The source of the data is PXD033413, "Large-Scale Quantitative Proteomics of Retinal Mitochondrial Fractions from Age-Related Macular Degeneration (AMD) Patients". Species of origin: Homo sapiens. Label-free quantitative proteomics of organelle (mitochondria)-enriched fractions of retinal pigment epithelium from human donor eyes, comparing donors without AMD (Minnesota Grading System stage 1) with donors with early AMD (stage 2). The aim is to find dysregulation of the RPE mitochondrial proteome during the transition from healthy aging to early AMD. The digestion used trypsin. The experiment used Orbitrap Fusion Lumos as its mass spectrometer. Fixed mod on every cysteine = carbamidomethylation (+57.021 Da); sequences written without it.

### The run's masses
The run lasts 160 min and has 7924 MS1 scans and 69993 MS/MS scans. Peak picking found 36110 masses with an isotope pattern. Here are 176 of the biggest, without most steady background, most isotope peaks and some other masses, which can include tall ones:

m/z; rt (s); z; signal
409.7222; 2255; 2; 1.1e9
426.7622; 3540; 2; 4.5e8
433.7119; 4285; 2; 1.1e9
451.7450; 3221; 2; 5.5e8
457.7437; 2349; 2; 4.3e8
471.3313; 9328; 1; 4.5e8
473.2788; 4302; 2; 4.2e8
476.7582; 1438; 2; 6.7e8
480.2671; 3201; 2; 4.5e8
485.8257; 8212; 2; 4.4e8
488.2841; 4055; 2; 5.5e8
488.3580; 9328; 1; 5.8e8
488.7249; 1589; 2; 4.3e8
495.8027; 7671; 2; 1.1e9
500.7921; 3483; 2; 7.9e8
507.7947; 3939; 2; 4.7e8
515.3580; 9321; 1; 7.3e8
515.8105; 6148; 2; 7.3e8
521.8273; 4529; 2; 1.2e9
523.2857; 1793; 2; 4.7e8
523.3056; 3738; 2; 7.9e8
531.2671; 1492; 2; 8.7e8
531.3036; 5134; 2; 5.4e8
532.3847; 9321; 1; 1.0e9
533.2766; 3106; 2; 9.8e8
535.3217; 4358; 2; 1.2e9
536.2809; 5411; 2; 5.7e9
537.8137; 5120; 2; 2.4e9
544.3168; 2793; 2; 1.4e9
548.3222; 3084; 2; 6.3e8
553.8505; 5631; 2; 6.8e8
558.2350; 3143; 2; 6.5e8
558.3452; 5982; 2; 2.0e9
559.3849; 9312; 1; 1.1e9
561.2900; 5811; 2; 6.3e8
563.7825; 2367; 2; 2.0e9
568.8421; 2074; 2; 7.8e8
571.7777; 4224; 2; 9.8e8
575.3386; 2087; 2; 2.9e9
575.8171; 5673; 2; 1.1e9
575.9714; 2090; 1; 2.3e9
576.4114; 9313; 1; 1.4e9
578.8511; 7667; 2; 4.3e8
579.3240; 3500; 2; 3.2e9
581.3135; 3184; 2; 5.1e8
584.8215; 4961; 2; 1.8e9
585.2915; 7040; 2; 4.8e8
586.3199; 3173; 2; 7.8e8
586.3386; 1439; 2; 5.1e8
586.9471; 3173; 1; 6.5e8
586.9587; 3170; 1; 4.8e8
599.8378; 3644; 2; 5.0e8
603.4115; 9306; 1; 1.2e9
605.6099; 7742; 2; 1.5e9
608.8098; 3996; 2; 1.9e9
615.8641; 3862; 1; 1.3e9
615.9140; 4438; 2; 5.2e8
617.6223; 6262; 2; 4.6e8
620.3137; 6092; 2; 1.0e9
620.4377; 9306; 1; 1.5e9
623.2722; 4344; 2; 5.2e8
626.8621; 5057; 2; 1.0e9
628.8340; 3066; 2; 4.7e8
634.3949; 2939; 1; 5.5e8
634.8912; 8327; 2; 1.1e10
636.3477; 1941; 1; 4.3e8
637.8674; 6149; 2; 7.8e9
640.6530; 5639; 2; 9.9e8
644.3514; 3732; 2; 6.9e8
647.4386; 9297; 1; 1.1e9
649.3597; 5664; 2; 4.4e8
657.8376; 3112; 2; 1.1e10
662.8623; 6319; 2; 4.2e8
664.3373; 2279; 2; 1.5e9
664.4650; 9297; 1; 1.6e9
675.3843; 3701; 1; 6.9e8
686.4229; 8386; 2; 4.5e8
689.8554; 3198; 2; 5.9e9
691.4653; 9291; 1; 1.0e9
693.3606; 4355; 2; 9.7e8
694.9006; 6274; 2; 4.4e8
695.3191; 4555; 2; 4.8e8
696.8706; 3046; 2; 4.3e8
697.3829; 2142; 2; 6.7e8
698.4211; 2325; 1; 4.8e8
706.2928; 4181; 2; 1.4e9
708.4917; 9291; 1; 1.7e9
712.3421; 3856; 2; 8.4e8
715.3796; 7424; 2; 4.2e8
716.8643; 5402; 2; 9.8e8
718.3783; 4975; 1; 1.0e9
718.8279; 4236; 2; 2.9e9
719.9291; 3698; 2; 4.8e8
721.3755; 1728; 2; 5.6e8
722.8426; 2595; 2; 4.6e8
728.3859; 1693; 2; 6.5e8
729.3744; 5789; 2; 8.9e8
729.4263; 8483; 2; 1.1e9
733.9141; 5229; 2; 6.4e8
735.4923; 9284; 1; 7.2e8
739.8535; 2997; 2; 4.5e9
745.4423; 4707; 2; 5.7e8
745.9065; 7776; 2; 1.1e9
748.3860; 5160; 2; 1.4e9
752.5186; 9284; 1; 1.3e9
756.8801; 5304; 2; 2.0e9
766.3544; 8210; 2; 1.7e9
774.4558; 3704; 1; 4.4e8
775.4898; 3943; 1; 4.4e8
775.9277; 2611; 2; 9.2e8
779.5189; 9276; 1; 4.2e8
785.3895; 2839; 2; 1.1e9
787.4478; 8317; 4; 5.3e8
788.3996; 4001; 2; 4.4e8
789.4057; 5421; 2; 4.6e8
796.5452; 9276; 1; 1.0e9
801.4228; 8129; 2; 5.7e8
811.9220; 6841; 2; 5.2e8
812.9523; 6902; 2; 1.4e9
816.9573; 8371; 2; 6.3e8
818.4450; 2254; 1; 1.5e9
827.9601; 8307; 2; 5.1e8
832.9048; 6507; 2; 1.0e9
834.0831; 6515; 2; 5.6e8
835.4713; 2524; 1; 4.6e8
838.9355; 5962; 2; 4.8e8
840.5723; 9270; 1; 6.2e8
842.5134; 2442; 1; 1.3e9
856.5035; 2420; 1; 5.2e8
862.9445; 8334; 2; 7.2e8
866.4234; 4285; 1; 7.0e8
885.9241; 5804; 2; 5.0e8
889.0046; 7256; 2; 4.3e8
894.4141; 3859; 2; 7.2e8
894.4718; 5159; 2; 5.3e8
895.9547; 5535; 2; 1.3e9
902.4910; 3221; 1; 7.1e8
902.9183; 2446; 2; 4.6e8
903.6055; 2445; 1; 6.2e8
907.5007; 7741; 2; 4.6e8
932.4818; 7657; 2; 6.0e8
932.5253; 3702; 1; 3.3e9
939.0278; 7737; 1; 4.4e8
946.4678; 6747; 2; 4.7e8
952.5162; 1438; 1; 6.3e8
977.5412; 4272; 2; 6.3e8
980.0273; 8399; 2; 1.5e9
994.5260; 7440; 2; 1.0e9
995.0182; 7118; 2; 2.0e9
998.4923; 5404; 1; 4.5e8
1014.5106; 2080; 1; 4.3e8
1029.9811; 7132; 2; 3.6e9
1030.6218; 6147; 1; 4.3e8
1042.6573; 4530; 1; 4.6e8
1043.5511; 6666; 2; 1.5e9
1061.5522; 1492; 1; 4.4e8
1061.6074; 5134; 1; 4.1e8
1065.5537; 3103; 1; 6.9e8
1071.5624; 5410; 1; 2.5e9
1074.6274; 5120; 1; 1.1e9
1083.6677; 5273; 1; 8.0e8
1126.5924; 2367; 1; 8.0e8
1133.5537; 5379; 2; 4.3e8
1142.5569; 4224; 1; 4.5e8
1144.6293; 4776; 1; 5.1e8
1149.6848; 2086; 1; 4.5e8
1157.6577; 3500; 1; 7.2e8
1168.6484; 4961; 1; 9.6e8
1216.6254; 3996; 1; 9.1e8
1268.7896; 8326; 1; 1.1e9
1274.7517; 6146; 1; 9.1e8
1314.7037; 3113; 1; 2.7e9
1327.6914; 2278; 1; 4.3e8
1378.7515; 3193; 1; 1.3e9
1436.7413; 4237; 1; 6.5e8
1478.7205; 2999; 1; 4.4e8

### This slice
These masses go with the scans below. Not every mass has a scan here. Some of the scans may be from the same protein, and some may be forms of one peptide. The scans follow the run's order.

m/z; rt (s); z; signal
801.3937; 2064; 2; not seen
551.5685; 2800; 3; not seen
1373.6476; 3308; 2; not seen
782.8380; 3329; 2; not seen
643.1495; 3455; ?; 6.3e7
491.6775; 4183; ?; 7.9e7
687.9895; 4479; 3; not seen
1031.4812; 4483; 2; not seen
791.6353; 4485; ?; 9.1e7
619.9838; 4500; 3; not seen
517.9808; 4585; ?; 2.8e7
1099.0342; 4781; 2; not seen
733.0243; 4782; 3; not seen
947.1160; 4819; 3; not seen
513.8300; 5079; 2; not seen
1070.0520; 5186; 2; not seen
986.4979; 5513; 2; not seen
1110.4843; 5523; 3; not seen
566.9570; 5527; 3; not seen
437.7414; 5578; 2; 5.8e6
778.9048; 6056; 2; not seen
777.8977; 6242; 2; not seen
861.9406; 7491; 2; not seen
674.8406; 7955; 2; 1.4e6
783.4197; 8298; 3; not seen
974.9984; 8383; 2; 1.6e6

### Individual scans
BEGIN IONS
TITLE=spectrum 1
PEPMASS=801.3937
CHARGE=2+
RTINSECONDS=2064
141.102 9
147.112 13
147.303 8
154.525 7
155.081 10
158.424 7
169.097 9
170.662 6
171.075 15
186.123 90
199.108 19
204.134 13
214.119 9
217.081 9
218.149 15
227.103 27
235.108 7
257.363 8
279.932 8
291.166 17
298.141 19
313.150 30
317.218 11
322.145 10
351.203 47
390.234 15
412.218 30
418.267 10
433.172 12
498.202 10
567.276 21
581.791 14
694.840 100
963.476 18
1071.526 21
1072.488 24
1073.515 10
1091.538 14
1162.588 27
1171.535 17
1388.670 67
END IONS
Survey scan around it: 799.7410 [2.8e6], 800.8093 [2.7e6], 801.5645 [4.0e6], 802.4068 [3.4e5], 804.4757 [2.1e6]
Possible peptides:
* NVPEAQEEMKEVAK (prob. 0.99)
Protein: Bifunctional glutamate/proline--tRNA ligase (EPRS1, P07814)
Matched peaks:
* 147.11 = y1+
* 186.12 = a2+
* 199.11 = internal PE-CO
* 214.12 = b2+
* 218.15 = y2+
* 227.10 = internal PE
* 298.14 = internal PEA
* 317.22 = y3+
* 581.79 = y10++
* 694.84 = y12++
* 963.48 = y8+
* 1091.54 = y9+
* 1388.67 = y12+

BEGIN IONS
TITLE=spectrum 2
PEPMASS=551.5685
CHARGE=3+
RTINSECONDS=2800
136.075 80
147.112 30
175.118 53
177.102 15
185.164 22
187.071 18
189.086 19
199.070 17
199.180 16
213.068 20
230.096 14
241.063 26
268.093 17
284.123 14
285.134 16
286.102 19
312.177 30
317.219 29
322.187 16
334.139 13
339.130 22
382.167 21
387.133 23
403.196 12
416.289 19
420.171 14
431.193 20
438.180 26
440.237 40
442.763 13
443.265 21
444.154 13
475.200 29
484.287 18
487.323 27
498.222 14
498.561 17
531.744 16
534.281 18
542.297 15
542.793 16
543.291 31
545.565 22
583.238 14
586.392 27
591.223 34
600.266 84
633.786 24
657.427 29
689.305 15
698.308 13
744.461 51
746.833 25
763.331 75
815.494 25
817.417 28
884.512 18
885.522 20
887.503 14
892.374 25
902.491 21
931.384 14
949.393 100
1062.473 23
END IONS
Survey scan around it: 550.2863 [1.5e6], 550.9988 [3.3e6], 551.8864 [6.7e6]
Possible peptides:
* CPEGFLGEYCQHR (prob. 0.99)
Protein: Neurogenic locus notch homolog protein 2 (NOTCH2, Q04721) (or a close relative)
Matched peaks:
* 136.08 = imm Y
* 175.12 = y1+
* 187.07 = internal EG
* 230.10 = a2+
* 284.12 = internal PEG
* 312.18 = y2+
* 334.14 = internal EGF
* 382.17 = y5++
* 387.13 = b3+
* 431.19 = internal PEGF
* 438.18 = y6-NH3++
* 440.24 = y3+
* 444.15 = b4+
* 475.20 = y7++
* 498.22 = y12+++
* 498.56 = y12+++ iso1
* 531.74 = y8++
* 545.57 = prec-H2O+++
* 583.24 = y4-NH3+
* 591.22 = b5+
* 600.27 = y4+
* 633.79 = y10++
* 689.31 = y11-H2O++
* 698.31 = y11++
* 746.83 = y12++
* 763.33 = y5+
* 892.37 = y6+
* 931.38 = y7-H2O+
* 949.39 = y7+
* 1062.47 = y8+

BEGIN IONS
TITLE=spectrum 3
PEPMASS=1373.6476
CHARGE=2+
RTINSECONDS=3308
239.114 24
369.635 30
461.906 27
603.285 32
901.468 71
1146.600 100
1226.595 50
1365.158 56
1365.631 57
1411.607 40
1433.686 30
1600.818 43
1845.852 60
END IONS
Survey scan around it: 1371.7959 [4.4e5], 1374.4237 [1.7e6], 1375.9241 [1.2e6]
Possible peptides:
* GTHHGLLANPHSIYSEMWHTQSSR (prob. 0.60)
Protein: Iron-sulfur clusters transporter ABCB7, mitochondrial (ABCB7, O75027), if the peptide is right
Matched peaks:
* 239.11 = internal TH
* 603.29 = b12-NH3++
* 901.47 = b9+
* 1365.16 = prec-NH3++
* 1411.61 = y11+
* 1845.85 = b17+

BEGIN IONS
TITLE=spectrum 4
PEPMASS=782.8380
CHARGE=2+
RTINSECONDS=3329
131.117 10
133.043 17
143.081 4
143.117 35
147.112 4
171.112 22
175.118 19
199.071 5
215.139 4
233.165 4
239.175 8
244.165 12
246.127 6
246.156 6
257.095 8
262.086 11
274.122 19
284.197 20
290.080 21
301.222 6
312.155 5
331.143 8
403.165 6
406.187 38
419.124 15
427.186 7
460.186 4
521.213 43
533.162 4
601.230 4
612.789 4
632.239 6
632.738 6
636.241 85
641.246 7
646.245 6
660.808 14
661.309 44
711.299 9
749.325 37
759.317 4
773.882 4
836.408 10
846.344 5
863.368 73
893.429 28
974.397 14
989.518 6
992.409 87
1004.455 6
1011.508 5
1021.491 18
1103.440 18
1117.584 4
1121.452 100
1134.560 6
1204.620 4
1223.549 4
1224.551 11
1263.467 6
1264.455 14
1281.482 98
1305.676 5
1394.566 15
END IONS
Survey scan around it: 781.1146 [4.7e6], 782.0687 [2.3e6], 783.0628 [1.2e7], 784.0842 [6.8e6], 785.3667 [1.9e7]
Possible peptides:
* GLLCEENIDDCAR (prob. 0.99)
Protein: Neurogenic locus notch homolog protein 2 (NOTCH2, Q04721)
Matched peaks:
* 133.04 = imm C(cam)
* 143.12 = a2+
* 171.11 = b2+
* 175.12 = y1+
* 246.13 = internal LC-CO
* 246.16 = y2+
* 262.09 = internal CE-CO
* 274.12 = internal LC
* 284.20 = b3+
* 290.08 = internal CE
* 403.17 = internal LCE
* 406.19 = y3+
* 419.12 = internal CEE
* 521.21 = y4+
* 533.16 = internal CEEN
* 632.24 = y10-H2O++
* 632.74 = y10-NH3++
* 636.24 = y5+
* 641.25 = y10++
* 749.33 = y6+
* 846.34 = y7-NH3+
* 863.37 = y7+
* 974.40 = y8-H2O+
* 992.41 = y8+
* 1103.44 = y9-H2O+
* 1121.45 = y9+
* 1263.47 = y10-H2O+
* 1264.46 = y10-NH3+
* 1281.48 = y10+
* 1394.57 = y11+

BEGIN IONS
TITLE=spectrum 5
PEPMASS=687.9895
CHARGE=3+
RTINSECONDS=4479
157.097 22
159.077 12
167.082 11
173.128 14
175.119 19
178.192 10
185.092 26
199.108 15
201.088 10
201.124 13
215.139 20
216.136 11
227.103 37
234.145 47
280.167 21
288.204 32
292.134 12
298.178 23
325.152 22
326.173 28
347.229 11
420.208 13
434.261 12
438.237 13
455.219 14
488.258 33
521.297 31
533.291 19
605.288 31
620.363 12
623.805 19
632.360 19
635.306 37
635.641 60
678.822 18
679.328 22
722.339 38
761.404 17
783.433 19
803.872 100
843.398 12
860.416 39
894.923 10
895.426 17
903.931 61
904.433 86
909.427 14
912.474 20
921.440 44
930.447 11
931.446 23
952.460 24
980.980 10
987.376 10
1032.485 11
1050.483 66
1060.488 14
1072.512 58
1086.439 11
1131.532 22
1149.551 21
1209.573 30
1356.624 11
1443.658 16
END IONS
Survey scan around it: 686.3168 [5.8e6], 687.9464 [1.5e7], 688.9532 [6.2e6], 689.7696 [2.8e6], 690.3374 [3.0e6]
Possible peptides:
* TGPSIYSFHCEYVSSLSK (prob. 0.99)
Protein: V-type proton ATPase subunit S1 (ATP6AP1, Q15904)
Matched peaks:
* 157.10 = internal PS-CO
* 159.08 = b2+
* 167.08 = internal PS-H2O
* 173.13 = internal SI-CO
* 185.09 = internal PS
* 201.12 = internal SI
* 216.14 = y2-H2O+
* 234.15 = y2+
* 280.17 = internal PSI-H2O
* 298.18 = internal PSI
* 325.15 = b4-H2O+
* 347.23 = y3+
* 434.26 = y4+
* 438.24 = b5-H2O+
* 521.30 = y5+
* 605.29 = y10++
* 620.36 = y6+
* 635.31 = y16+++
* 635.64 = y16+++ iso1
* 678.82 = y11++
* 679.33 = y11++ iso1
* 722.34 = y12++
* 783.43 = y7+
* 803.87 = y13++
* 860.42 = y14++
* 894.92 = y15-H2O++
* 895.43 = y15-NH3++
* 903.93 = y15++
* 904.43 = y15++ iso1
* 912.47 = y8+
* 952.46 = y16++
* 980.98 = y17++
* 1072.51 = y9+
* 1209.57 = y10+
* 1356.62 = y11+
* 1443.66 = y12+

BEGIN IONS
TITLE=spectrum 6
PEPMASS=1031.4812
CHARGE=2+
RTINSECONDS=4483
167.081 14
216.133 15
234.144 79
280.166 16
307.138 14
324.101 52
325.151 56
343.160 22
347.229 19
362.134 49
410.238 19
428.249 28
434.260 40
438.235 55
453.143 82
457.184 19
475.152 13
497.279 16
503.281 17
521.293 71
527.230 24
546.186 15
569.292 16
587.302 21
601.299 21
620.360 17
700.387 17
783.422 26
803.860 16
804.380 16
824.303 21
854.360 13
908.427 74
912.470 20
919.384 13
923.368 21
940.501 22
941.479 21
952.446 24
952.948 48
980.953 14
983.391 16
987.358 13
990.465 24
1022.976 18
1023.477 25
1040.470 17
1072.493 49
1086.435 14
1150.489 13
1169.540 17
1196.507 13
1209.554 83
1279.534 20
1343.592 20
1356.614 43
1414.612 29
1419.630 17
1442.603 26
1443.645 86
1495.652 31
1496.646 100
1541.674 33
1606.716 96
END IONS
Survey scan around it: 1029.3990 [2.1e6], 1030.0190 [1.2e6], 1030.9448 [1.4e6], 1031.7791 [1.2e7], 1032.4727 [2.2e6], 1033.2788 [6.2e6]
The same neutral mass as scan 5, in a different charge state and at about the same time. The peaks in common include that scan's y7+, y8+, y9+, y10+, y11+, y12+, y13++ and y16++.
Possible peptides:
* TGPSIYSFHCEYVSSLSK (prob. 0.99)
Protein: V-type proton ATPase subunit S1 (ATP6AP1, Q15904)
Matched peaks:
* 216.13 = y2-H2O+
* 234.14 = y2+
* 325.15 = b4-H2O+
* 343.16 = b4+
* 347.23 = y3+
* 434.26 = y4+
* 438.24 = b5-H2O+
* 453.14 = internal CEY
* 503.28 = y5-H2O+
* 521.29 = y5+
* 601.30 = b6-H2O+
* 620.36 = y6+
* 783.42 = y7+
* 803.86 = y13++
* 912.47 = y8+
* 952.45 = y16++
* 952.95 = y16++ iso1
* 980.95 = y17++
* 990.47 = b9+
* 1022.98 = prec-NH3++
* 1023.48 = prec-NH3++ iso1
* 1072.49 = y9+
* 1150.49 = b10+
* 1209.55 = y10+
* 1279.53 = b11+
* 1356.61 = y11+
* 1414.61 = a12+
* 1442.60 = b12+
* 1443.65 = y12+
* 1541.67 = b13+
* 1606.72 = y13+

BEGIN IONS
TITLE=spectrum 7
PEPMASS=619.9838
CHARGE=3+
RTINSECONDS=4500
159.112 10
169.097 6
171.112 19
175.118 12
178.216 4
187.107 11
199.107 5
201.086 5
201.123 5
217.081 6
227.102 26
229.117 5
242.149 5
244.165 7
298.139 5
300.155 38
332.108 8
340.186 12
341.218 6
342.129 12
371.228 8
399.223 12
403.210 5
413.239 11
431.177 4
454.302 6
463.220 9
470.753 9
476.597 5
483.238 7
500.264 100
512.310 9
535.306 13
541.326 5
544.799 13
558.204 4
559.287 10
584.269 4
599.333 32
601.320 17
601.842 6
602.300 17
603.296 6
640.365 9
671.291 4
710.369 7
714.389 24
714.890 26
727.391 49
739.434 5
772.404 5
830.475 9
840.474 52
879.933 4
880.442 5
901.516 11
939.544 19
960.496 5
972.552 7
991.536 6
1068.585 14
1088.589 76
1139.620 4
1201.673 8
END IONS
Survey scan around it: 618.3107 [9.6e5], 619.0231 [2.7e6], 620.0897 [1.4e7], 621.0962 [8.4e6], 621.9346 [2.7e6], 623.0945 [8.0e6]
Possible peptides:
* VSEDPELPYMRPPLSK (prob. 0.90)
Protein: Apoptosis-inducing factor 1, mitochondrial (AIFM1, O95831)
Matched peaks:
* 159.11 = a2+
* 169.10 = b2-H2O+
* 187.11 = b2+
* 298.14 = b3-H2O+
* 431.18 = b4+
* 541.33 = y5+
* 544.80 = y9++
* 714.39 = y12++
* 714.89 = y12++ iso1
* 879.93 = y15++
* 880.44 = y15++ iso1
* 991.54 = y8+
* 1088.59 = y9+
* 1201.67 = y10+

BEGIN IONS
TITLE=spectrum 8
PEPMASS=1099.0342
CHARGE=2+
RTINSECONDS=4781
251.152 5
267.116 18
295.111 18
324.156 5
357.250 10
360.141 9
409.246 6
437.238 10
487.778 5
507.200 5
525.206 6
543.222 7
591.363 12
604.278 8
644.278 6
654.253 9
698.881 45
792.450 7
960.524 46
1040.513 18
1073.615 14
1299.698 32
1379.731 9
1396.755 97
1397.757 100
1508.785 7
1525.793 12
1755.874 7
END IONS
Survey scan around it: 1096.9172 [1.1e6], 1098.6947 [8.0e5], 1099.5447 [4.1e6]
Possible peptides:
* MYFTEEPPELPANSPHPLK (prob. 0.99)
Protein: H(+)/Cl(-) exchange transporter 4 (CLCN4, P51793)
Matched peaks:
* 267.12 = a2+
* 295.11 = b2+
* 324.16 = internal EPP
* 357.25 = y3+
* 360.14 = internal TEE
* 437.24 = internal PPEL
* 525.21 = b4-H2O+
* 543.22 = b4+
* 591.36 = y5+
* 604.28 = internal PANSPH
* 654.25 = b5-H2O+
* 698.88 = y13++
* 792.45 = y7+
* 960.52 = y9+
* 1073.62 = y10+
* 1299.70 = y12+
* 1379.73 = y13-NH3+
* 1396.76 = y13+
* 1397.76 = y13+ iso1
* 1508.79 = y14-NH3+
* 1525.79 = y14+
* 1755.87 = y16+

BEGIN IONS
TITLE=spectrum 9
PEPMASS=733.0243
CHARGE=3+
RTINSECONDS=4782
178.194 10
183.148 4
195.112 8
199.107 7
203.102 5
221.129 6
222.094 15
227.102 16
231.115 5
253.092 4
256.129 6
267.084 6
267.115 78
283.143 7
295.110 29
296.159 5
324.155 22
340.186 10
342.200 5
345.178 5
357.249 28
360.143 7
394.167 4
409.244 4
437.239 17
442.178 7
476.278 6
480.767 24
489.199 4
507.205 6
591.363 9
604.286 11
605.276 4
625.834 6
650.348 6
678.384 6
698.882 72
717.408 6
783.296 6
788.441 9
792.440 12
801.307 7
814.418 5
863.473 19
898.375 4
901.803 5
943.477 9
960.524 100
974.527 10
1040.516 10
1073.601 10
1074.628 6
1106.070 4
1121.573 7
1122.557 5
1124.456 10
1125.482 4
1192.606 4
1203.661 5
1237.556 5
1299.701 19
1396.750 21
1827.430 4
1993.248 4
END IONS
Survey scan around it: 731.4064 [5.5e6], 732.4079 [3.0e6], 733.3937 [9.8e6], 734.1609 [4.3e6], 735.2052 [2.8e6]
Same neutral mass as scan 8, at another charge and at about the same time. Shared peaks include scan 8's y3+, y5+, y7+, y9+, y10+, y12+, y13+ and y13++.
Possible peptides:
* MYFTEEPPELPANSPHPLK (prob. 0.99)
Protein: H(+)/Cl(-) exchange transporter 4 (CLCN4, P51793)
Matched peaks:
* 195.11 = internal PP
* 199.11 = internal EP-CO
* 227.10 = internal EP
* 267.12 = a2+
* 295.11 = b2+
* 324.16 = internal EPP
* 340.19 = internal PEL
* 357.25 = y3+
* 437.24 = internal PPEL
* 442.18 = b3+
* 480.77 = y9++
* 507.21 = internal FTEE
* 591.36 = y5+
* 604.29 = internal PANSPH
* 650.35 = y12++
* 678.38 = y6+
* 698.88 = y13++
* 783.30 = b6-H2O+
* 792.44 = y7+
* 801.31 = b6+
* 863.47 = y8+
* 898.38 = b7+
* 943.48 = y17-NH3++
* 960.52 = y9+
* 1073.60 = y10+
* 1124.46 = b9+
* 1237.56 = b10+
* 1299.70 = y12+
* 1396.75 = y13+

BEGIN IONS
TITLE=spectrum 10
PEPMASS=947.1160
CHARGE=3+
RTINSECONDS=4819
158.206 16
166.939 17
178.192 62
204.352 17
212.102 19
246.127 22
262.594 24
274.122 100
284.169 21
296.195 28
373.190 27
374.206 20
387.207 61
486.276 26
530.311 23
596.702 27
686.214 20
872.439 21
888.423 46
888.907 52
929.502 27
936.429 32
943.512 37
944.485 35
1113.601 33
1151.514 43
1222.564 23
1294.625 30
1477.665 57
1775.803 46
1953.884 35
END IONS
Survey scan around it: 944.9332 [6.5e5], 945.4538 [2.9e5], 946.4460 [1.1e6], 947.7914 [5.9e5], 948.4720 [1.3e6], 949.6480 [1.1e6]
Possible peptides:
* LCLVLQSSYPNSPSAASQSYECLHK (prob. 0.90)
Protein: A-kinase anchor protein 6 (AKAP6, Q13023)
Matched peaks:
* 212.10 = internal PN
* 246.13 = a2+
* 274.12 = b2+
* 284.17 = y2+
* 373.19 = internal CLV
* 387.21 = b3+
* 486.28 = b4+
* 936.43 = y7+
* 1151.51 = y9+
* 1222.56 = y10+
* 1477.67 = y13+
* 1775.80 = y16+

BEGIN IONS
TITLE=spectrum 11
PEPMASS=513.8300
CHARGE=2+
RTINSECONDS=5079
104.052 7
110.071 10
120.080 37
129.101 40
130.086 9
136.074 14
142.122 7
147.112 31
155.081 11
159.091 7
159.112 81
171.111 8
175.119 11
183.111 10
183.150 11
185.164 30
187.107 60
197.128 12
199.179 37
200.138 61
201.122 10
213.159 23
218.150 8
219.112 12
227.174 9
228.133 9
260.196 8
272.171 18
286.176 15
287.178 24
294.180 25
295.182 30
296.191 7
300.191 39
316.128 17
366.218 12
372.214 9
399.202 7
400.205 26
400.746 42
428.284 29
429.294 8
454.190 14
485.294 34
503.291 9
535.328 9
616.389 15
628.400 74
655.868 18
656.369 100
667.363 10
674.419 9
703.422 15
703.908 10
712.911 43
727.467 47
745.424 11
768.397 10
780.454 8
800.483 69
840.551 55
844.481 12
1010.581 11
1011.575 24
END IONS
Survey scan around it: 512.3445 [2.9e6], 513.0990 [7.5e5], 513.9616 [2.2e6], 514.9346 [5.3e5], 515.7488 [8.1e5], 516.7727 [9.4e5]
Possible peptides:
* SVLVLSPLAK (prob. 0.99)
Protein: Liver carboxylesterase 1 (CES1, P23141) (or a close relative)
Matched peaks:
* 129.10 = y1-H2O+
* 130.09 = y1-NH3+
* 147.11 = y1+
* 159.11 = a2+
* 187.11 = b2+
* 200.14 = y2-H2O+
* 201.12 = y2-NH3+
* 218.15 = y2+
* 300.19 = b3+
* 428.28 = y4+
* 628.40 = y6+
* 727.47 = y7+
* 840.55 = y8+

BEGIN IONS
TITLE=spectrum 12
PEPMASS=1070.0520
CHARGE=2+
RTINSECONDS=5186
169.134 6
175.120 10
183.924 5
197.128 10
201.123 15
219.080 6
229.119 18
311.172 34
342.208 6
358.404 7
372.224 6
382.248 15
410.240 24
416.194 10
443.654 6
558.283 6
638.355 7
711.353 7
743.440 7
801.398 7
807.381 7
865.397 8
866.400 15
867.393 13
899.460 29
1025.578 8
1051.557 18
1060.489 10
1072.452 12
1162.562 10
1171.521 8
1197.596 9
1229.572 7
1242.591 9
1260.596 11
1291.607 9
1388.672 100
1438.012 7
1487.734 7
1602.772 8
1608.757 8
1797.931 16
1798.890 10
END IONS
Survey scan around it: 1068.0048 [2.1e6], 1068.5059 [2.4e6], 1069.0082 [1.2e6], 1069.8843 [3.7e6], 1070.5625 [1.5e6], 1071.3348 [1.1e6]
Possible peptides:
* EVIPVNVPEAQEEMKEVAK (prob. 0.90)
Protein: Bifunctional glutamate/proline--tRNA ligase (EPRS1, P07814)
Matched peaks:
* 201.12 = a2+
* 229.12 = b2+
* 311.17 = internal PVN
* 342.21 = b3+
* 410.24 = internal PVNV
* 801.40 = y14++
* 899.46 = y16++
* 1162.56 = y10+
* 1291.61 = y11+
* 1388.67 = y12+
* 1487.73 = y13+
* 1797.93 = y16+

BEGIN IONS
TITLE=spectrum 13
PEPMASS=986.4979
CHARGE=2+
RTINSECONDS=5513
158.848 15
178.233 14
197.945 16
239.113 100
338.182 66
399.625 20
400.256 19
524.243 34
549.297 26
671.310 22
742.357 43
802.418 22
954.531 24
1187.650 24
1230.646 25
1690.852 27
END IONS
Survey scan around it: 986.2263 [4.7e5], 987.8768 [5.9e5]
Possible peptides:
* THVADFAPEVAWVTRSGK isolated at M+1 (prob. 0.70)
Protein: Bifunctional glutamate/proline--tRNA ligase (EPRS1, P07814), if the peptide is right
Matched peaks:
* 239.11 = b2+
* 338.18 = b3+
* 524.24 = b5+
* 671.31 = b6+
* 742.36 = b7+

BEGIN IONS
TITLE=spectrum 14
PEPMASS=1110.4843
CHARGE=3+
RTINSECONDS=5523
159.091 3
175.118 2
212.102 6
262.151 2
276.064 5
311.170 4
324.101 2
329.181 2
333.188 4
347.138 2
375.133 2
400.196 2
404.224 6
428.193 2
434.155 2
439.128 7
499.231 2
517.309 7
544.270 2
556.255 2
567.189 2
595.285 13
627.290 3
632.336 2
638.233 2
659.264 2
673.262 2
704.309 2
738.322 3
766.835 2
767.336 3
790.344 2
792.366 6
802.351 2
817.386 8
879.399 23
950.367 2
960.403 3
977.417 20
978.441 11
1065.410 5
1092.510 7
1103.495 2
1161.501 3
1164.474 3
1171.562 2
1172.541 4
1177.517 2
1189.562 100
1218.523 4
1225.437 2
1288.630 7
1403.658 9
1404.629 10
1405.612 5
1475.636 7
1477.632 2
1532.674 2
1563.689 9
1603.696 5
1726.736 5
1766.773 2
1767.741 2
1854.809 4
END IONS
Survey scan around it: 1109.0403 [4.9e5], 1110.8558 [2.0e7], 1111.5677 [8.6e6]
Possible peptides:
* KAESQCLCPSGWAGAYCDVPNVSCDIAASR (prob. 0.99)
Protein: Neurogenic locus notch homolog protein 2 (NOTCH2, Q04721)
Matched peaks:
* 159.09 = imm W
* 175.12 = y1+
* 212.10 = internal PN
* 262.15 = y2+
* 276.06 = internal CD
* 311.17 = b3-H2O+
* 324.10 = internal YC
* 329.18 = b3+
* 333.19 = y3+
* 347.14 = internal VSC
* 375.13 = internal CDV
* 404.22 = y4+
* 428.19 = internal PSGW
* 434.16 = internal CLC
* 439.13 = internal YCD
* 499.23 = internal PSGWA
* 517.31 = y5+
* 544.27 = b5+
* 556.26 = internal PSGWAG
* 595.29 = y11++
* 632.34 = y6+
* 673.26 = internal PNVSCD
* 704.31 = b6+
* 738.32 = b13++
* 766.84 = b14++
* 767.34 = b14++ iso1
* 792.37 = y7+
* 802.35 = b15++
* 817.39 = b7+
* 879.40 = y8+
* 977.42 = b8+
* 1092.51 = y10+
* 1161.50 = b10+
* 1171.56 = y11-H2O+
* 1172.54 = y11-NH3+
* 1189.56 = y11+
* 1218.52 = b11+
* 1288.63 = y12+
* 1403.66 = y13+
* 1475.64 = b13+
* 1532.67 = b14+
* 1563.69 = y14+
* 1603.70 = b15+
* 1726.74 = y15+
* 1766.77 = b16+
* 1854.81 = y17+

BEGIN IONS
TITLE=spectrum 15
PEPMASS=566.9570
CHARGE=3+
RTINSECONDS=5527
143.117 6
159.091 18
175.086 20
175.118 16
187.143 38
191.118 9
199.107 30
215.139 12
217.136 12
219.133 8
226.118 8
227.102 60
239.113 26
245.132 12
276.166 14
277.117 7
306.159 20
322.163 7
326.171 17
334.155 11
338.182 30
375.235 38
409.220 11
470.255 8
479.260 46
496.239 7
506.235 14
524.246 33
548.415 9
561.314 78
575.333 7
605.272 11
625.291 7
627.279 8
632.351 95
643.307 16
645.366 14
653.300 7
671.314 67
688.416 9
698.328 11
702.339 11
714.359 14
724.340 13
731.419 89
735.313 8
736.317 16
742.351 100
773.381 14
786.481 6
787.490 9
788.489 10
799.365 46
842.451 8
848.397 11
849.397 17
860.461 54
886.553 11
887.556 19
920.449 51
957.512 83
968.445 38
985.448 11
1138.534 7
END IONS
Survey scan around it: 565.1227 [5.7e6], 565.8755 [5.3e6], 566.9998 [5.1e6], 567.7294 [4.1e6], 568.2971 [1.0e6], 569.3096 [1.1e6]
Possible peptides:
* THVADFAPEVAWVTR (prob. 0.99)
Protein: Bifunctional glutamate/proline--tRNA ligase (EPRS1, P07814)
Matched peaks:
* 159.09 = imm W
* 175.12 = y1+
* 199.11 = internal PE-CO
* 227.10 = internal PE
* 239.11 = b2+
* 276.17 = y2+
* 326.17 = internal PEV
* 338.18 = b3+
* 375.24 = y3+
* 409.22 = b4+
* 470.26 = y8-H2O++
* 479.26 = y8++
* 506.24 = b5-H2O+
* 524.25 = b5+
* 561.31 = y4+
* 632.35 = y5+
* 653.30 = b6-H2O+
* 671.31 = b6+
* 714.36 = a7+
* 724.34 = b7-H2O+
* 731.42 = y6+
* 742.35 = b7+
* 842.45 = y7-H2O+
* 860.46 = y7+
* 957.51 = y8+
* 968.45 = b9+

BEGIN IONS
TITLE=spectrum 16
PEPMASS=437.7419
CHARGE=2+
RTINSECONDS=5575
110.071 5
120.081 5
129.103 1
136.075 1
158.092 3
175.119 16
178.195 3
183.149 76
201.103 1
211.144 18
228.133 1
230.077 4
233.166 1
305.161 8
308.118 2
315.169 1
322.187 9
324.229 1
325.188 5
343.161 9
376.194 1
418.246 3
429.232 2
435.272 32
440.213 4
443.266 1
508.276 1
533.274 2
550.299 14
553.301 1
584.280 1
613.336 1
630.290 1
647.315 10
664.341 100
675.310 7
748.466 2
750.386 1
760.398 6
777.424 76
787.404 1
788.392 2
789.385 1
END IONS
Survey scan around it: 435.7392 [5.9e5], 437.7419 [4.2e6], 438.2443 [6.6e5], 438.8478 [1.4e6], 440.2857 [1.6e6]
Possible peptides:
* PLNDLFR (prob. 0.99)
Protein: Lysosome-associated membrane glycoprotein 2 (LAMP2, P13473)
Matched peaks:
* 120.08 = imm F
* 158.09 = y1-NH3+
* 175.12 = y1+
* 183.15 = a2+
* 211.14 = b2+
* 228.13 = internal LN
* 230.08 = internal ND
* 305.16 = y2-NH3+
* 322.19 = y2+
* 325.19 = b3+
* 343.16 = internal LND
* 418.25 = y3-NH3+
* 429.23 = prec-NH3++
* 435.27 = y3+
* 440.21 = b4+
* 533.27 = y4-NH3+
* 550.30 = y4+
* 553.30 = b5+
* 647.32 = y5-NH3+
* 664.34 = y5+
* 760.40 = y6-NH3+
* 777.42 = y6+

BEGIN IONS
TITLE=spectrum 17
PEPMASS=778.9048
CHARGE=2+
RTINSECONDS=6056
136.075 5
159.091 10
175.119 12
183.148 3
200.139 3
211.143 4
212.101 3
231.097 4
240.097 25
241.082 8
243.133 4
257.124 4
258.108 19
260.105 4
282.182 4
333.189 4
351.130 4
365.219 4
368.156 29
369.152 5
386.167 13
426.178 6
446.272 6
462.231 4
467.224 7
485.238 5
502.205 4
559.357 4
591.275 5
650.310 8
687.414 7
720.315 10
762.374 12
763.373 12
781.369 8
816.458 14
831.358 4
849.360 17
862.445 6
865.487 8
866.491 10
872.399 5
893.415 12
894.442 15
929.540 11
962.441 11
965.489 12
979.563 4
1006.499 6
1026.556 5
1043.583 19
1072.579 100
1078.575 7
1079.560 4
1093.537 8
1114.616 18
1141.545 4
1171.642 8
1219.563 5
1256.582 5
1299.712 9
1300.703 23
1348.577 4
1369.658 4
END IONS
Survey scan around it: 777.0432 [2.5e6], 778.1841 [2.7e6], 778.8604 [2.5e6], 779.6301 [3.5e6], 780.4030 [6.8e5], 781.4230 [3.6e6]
Possible peptides:
* EQQVPLVLWSSDR (prob. 0.99)
Protein: V-type proton ATPase subunit S1 (ATP6AP1, Q15904)
Matched peaks:
* 159.09 = imm W
* 175.12 = y1+
* 183.15 = internal PL-CO
* 211.14 = internal PL
* 240.10 = b2-H2O+
* 241.08 = b2-NH3+
* 257.12 = internal QQ
* 258.11 = b2+
* 368.16 = b3-H2O+
* 386.17 = b3+
* 467.22 = b4-H2O+
* 485.24 = b4+
* 763.37 = y6+
* 862.45 = y7+
* 1072.58 = y9+
* 1171.64 = y10+
* 1299.71 = y11+

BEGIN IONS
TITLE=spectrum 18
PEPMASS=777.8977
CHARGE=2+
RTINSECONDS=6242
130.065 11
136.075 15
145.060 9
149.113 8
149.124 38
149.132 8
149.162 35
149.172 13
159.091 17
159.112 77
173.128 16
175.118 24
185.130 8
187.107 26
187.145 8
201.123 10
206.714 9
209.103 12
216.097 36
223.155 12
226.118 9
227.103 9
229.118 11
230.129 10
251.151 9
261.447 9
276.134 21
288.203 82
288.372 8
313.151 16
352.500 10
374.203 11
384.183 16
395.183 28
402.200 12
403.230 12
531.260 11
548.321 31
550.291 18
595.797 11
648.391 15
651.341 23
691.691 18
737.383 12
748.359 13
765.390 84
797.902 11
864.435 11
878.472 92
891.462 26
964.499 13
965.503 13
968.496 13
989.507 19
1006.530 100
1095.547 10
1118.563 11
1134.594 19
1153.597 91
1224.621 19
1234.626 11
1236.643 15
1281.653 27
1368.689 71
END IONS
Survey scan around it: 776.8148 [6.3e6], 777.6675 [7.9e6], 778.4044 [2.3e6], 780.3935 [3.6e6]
Possible peptides:
* SVSGAFQINTFDLR (prob. 0.99)
Protein: Lysosome-associated membrane glycoprotein 2 (LAMP2, P13473)
Matched peaks:
* 145.06 = internal SG
* 159.11 = a2+
* 175.12 = y1+
* 187.11 = b2+
* 201.12 = internal DL-CO
* 216.10 = internal NT
* 229.12 = internal DL
* 276.13 = internal FQ
* 288.20 = y2+
* 313.15 = b4-H2O+
* 374.20 = a5+
* 384.18 = b5-H2O+
* 402.20 = b5+
* 403.23 = y3+
* 531.26 = b6-H2O+
* 550.29 = y4+
* 651.34 = y5+
* 748.36 = y6-NH3+
* 765.39 = y6+
* 878.47 = y7+
* 989.51 = y8-NH3+
* 1006.53 = y8+
* 1153.60 = y9+
* 1224.62 = y10+
* 1281.65 = y11+
* 1368.69 = y12+

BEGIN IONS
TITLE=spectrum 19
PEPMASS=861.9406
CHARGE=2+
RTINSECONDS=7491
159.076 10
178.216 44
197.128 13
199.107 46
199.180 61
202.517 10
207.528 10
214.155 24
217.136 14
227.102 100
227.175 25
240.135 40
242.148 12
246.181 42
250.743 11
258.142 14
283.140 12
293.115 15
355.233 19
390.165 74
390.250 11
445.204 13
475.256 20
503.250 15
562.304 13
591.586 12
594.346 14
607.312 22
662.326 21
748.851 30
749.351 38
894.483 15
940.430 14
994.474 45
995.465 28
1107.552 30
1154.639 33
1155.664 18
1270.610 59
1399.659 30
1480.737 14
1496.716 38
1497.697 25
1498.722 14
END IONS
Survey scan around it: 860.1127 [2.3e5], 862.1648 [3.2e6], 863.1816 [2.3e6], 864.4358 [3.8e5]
Possible peptides:
* ILPEYLSNWTMEKV (prob. 0.99)
Protein: Apoptosis-inducing factor 1, mitochondrial (AIFM1, O95831)
Matched peaks:
* 199.18 = a2+
* 227.18 = b2+
* 246.18 = y2+
* 390.17 = internal PEY
* 503.25 = internal LPEY
* 607.31 = y5+
* 748.85 = y12++
* 749.35 = y12++ iso1
* 994.47 = y8+
* 1107.55 = y9+
* 1270.61 = y10+
* 1399.66 = y11+
* 1496.72 = y12+

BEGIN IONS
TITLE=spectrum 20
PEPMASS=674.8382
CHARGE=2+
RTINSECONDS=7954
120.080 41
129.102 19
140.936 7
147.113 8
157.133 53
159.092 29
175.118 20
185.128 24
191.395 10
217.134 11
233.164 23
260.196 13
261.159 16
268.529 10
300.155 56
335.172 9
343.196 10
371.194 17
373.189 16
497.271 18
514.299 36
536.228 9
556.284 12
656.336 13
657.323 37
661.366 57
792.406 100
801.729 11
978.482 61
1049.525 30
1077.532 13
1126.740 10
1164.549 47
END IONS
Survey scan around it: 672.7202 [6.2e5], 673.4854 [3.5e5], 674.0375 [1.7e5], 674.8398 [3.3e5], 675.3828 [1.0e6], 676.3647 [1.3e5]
Possible peptides:
* ALDAWMFPLER (prob. 0.99)
Protein: Platelet-activating factor acetylhydrolase 2, cytoplasmic (PAFAH2, Q99487)
Matched peaks:
* 120.08 = imm F
* 157.13 = a2+
* 159.09 = imm W
* 175.12 = y1+
* 185.13 = b2+
* 300.16 = b3+
* 343.20 = a4+
* 371.19 = b4+
* 497.27 = y4-NH3+
* 514.30 = y4+
* 536.23 = internal AWMF
* 661.37 = y5+
* 792.41 = y6+
* 978.48 = y7+
* 1049.53 = y8+
* 1164.55 = y9+

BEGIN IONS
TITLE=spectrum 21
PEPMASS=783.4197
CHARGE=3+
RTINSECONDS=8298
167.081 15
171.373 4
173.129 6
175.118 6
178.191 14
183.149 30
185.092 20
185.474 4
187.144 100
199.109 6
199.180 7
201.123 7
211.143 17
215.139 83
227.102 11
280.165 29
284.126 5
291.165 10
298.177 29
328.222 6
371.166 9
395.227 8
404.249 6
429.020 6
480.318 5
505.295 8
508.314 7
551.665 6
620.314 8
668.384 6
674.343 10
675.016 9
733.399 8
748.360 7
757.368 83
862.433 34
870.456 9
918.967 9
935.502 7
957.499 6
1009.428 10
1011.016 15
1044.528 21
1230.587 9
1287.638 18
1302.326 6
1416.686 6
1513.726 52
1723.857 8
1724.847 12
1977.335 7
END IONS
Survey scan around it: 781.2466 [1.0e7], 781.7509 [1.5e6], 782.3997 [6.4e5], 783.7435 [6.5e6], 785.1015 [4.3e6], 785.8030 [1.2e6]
Possible peptides:
* TLLPSLPLPEGWSSHLDTLGSK (prob. 0.99)
Protein: Atypical chemokine receptor 1 (ACKR1, Q16570)
Matched peaks:
* 167.08 = internal PS-H2O
* 173.13 = internal SL-CO
* 183.15 = internal LP-CO
* 185.09 = internal PS
* 187.14 = a2+
* 199.11 = internal PE-CO
* 201.12 = internal SL
* 211.14 = internal LP
* 215.14 = b2+
* 227.10 = internal PE
* 280.17 = internal LPS-H2O
* 291.17 = y3+
* 298.18 = internal LPS
* 328.22 = b3+
* 395.23 = internal PSLP
* 404.25 = y4+
* 505.30 = y5+
* 508.31 = internal PSLPL
* 620.31 = y6+
* 674.34 = y19+++
* 733.40 = y7+
* 748.36 = y14-H2O++
* 757.37 = y14++
* 862.43 = y16++
* 870.46 = y8+
* 918.97 = y17++
* 957.50 = y9+
* 1011.02 = y19++
* 1044.53 = y10+
* 1287.64 = y12+
* 1416.69 = y13+
* 1513.73 = y14+
* 1723.86 = y16+
* 1724.85 = y16+ iso1

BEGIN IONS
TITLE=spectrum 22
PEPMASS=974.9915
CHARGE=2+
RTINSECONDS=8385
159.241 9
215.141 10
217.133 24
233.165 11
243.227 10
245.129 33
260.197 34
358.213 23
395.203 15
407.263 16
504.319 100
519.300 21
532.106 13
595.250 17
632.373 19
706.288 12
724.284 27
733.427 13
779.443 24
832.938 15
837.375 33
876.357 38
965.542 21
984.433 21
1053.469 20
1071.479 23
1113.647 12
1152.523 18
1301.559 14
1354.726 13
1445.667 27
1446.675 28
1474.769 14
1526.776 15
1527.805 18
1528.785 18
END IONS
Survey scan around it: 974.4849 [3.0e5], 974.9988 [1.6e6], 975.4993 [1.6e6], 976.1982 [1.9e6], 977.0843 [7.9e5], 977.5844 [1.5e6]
Possible peptides:
* IGDHGDELFSVFGAPFLK (prob. 0.99)
Protein: Liver carboxylesterase 1 (CES1, P23141)
Matched peaks:
* 217.13 = internal PF-CO
* 245.13 = internal PF
* 260.20 = y2+
* 358.21 = internal PFL
* 407.26 = y3+
* 504.32 = y4+
* 595.25 = b6+
* 632.37 = y6+
* 706.29 = b7-H2O+
* 724.28 = b7+
* 779.44 = y7+
* 837.38 = b8+
* 965.54 = y9+
* 984.43 = b9+
* 1053.47 = b10-H2O+
* 1071.48 = b10+
* 1152.52 = b11-H2O+
* 1354.73 = y12+
* 1445.67 = b14+
* 1446.68 = b14+ iso1
* 1526.78 = y14+

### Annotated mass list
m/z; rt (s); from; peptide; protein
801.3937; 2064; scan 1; NVPEAQEEMKEVAK; EPRS1
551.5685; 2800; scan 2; CPEGFLGEYCQHR; NOTCH2 (or a close relative)
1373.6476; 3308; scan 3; GTHHGLLANPHSIYSEMWHTQSSR (uncertain); ABCB7, if the peptide is right
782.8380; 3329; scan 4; GLLCEENIDDCAR; NOTCH2
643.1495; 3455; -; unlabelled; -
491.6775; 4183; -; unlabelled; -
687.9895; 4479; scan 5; TGPSIYSFHCEYVSSLSK; ATP6AP1
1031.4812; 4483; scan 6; TGPSIYSFHCEYVSSLSK; ATP6AP1
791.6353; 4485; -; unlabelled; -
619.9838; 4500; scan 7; VSEDPELPYMRPPLSK; AIFM1
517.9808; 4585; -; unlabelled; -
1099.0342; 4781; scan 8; MYFTEEPPELPANSPHPLK; CLCN4
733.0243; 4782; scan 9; MYFTEEPPELPANSPHPLK; CLCN4
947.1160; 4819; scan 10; LCLVLQSSYPNSPSAASQSYECLHK; AKAP6
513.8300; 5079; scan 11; SVLVLSPLAK; CES1 (or a close relative)
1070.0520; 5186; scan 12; EVIPVNVPEAQEEMKEVAK; EPRS1
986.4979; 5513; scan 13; THVADFAPEVAWVTRSGK isolated at M+1 (uncertain); EPRS1, if the peptide is right
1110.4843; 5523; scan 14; KAESQCLCPSGWAGAYCDVPNVSCDIAASR; NOTCH2
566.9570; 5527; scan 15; THVADFAPEVAWVTR; EPRS1
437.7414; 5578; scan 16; PLNDLFR; LAMP2
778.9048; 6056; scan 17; EQQVPLVLWSSDR; ATP6AP1
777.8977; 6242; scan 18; SVSGAFQINTFDLR; LAMP2
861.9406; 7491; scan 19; ILPEYLSNWTMEKV; AIFM1
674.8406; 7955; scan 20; ALDAWMFPLER; PAFAH2
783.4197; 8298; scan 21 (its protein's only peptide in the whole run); TLLPSLPLPEGWSSHLDTLGSK; ACKR1 (rests on one peptide)
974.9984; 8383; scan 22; IGDHGDELFSVFGAPFLK; CES1

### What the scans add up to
- Scans 1, 12 and 15: 3 peptides of Bifunctional glutamate/proline--tRNA ligase (EPRS1, P07814). These scans cover residues 514-532 and 1092-1106 of its 1512 residues. Scan 13 may belong here too.
- Scans 2, 4 and 14: 3 peptides of Neurogenic locus notch homolog protein 2 (NOTCH2, Q04721). These scans cover residues 53-65, 1082-1111 and 1219-1231 of its 2471 residues. 1 of the peptides could also come from a close relative.
- Scans 5, 6 and 17: 2 peptides of V-type proton ATPase subunit S1 (ATP6AP1, Q15904). These scans cover residues 42-54 and 362-379 of its 470 residues.
- Scans 7 and 19: 2 peptides of Apoptosis-inducing factor 1, mitochondrial (AIFM1, O95831). These scans cover residues 162-177 and 343-356 of its 613 residues.
- Scans 11 and 22: 2 peptides of Liver carboxylesterase 1 (CES1, P23141). These scans cover residues 228-237 and 465-482 of its 567 residues. 1 of the peptides could also come from a close relative.
- Scans 16 and 18: 2 peptides of Lysosome-associated membrane glycoprotein 2 (LAMP2, P13473). These scans cover residues 146-152 and 338-351 of its 410 residues.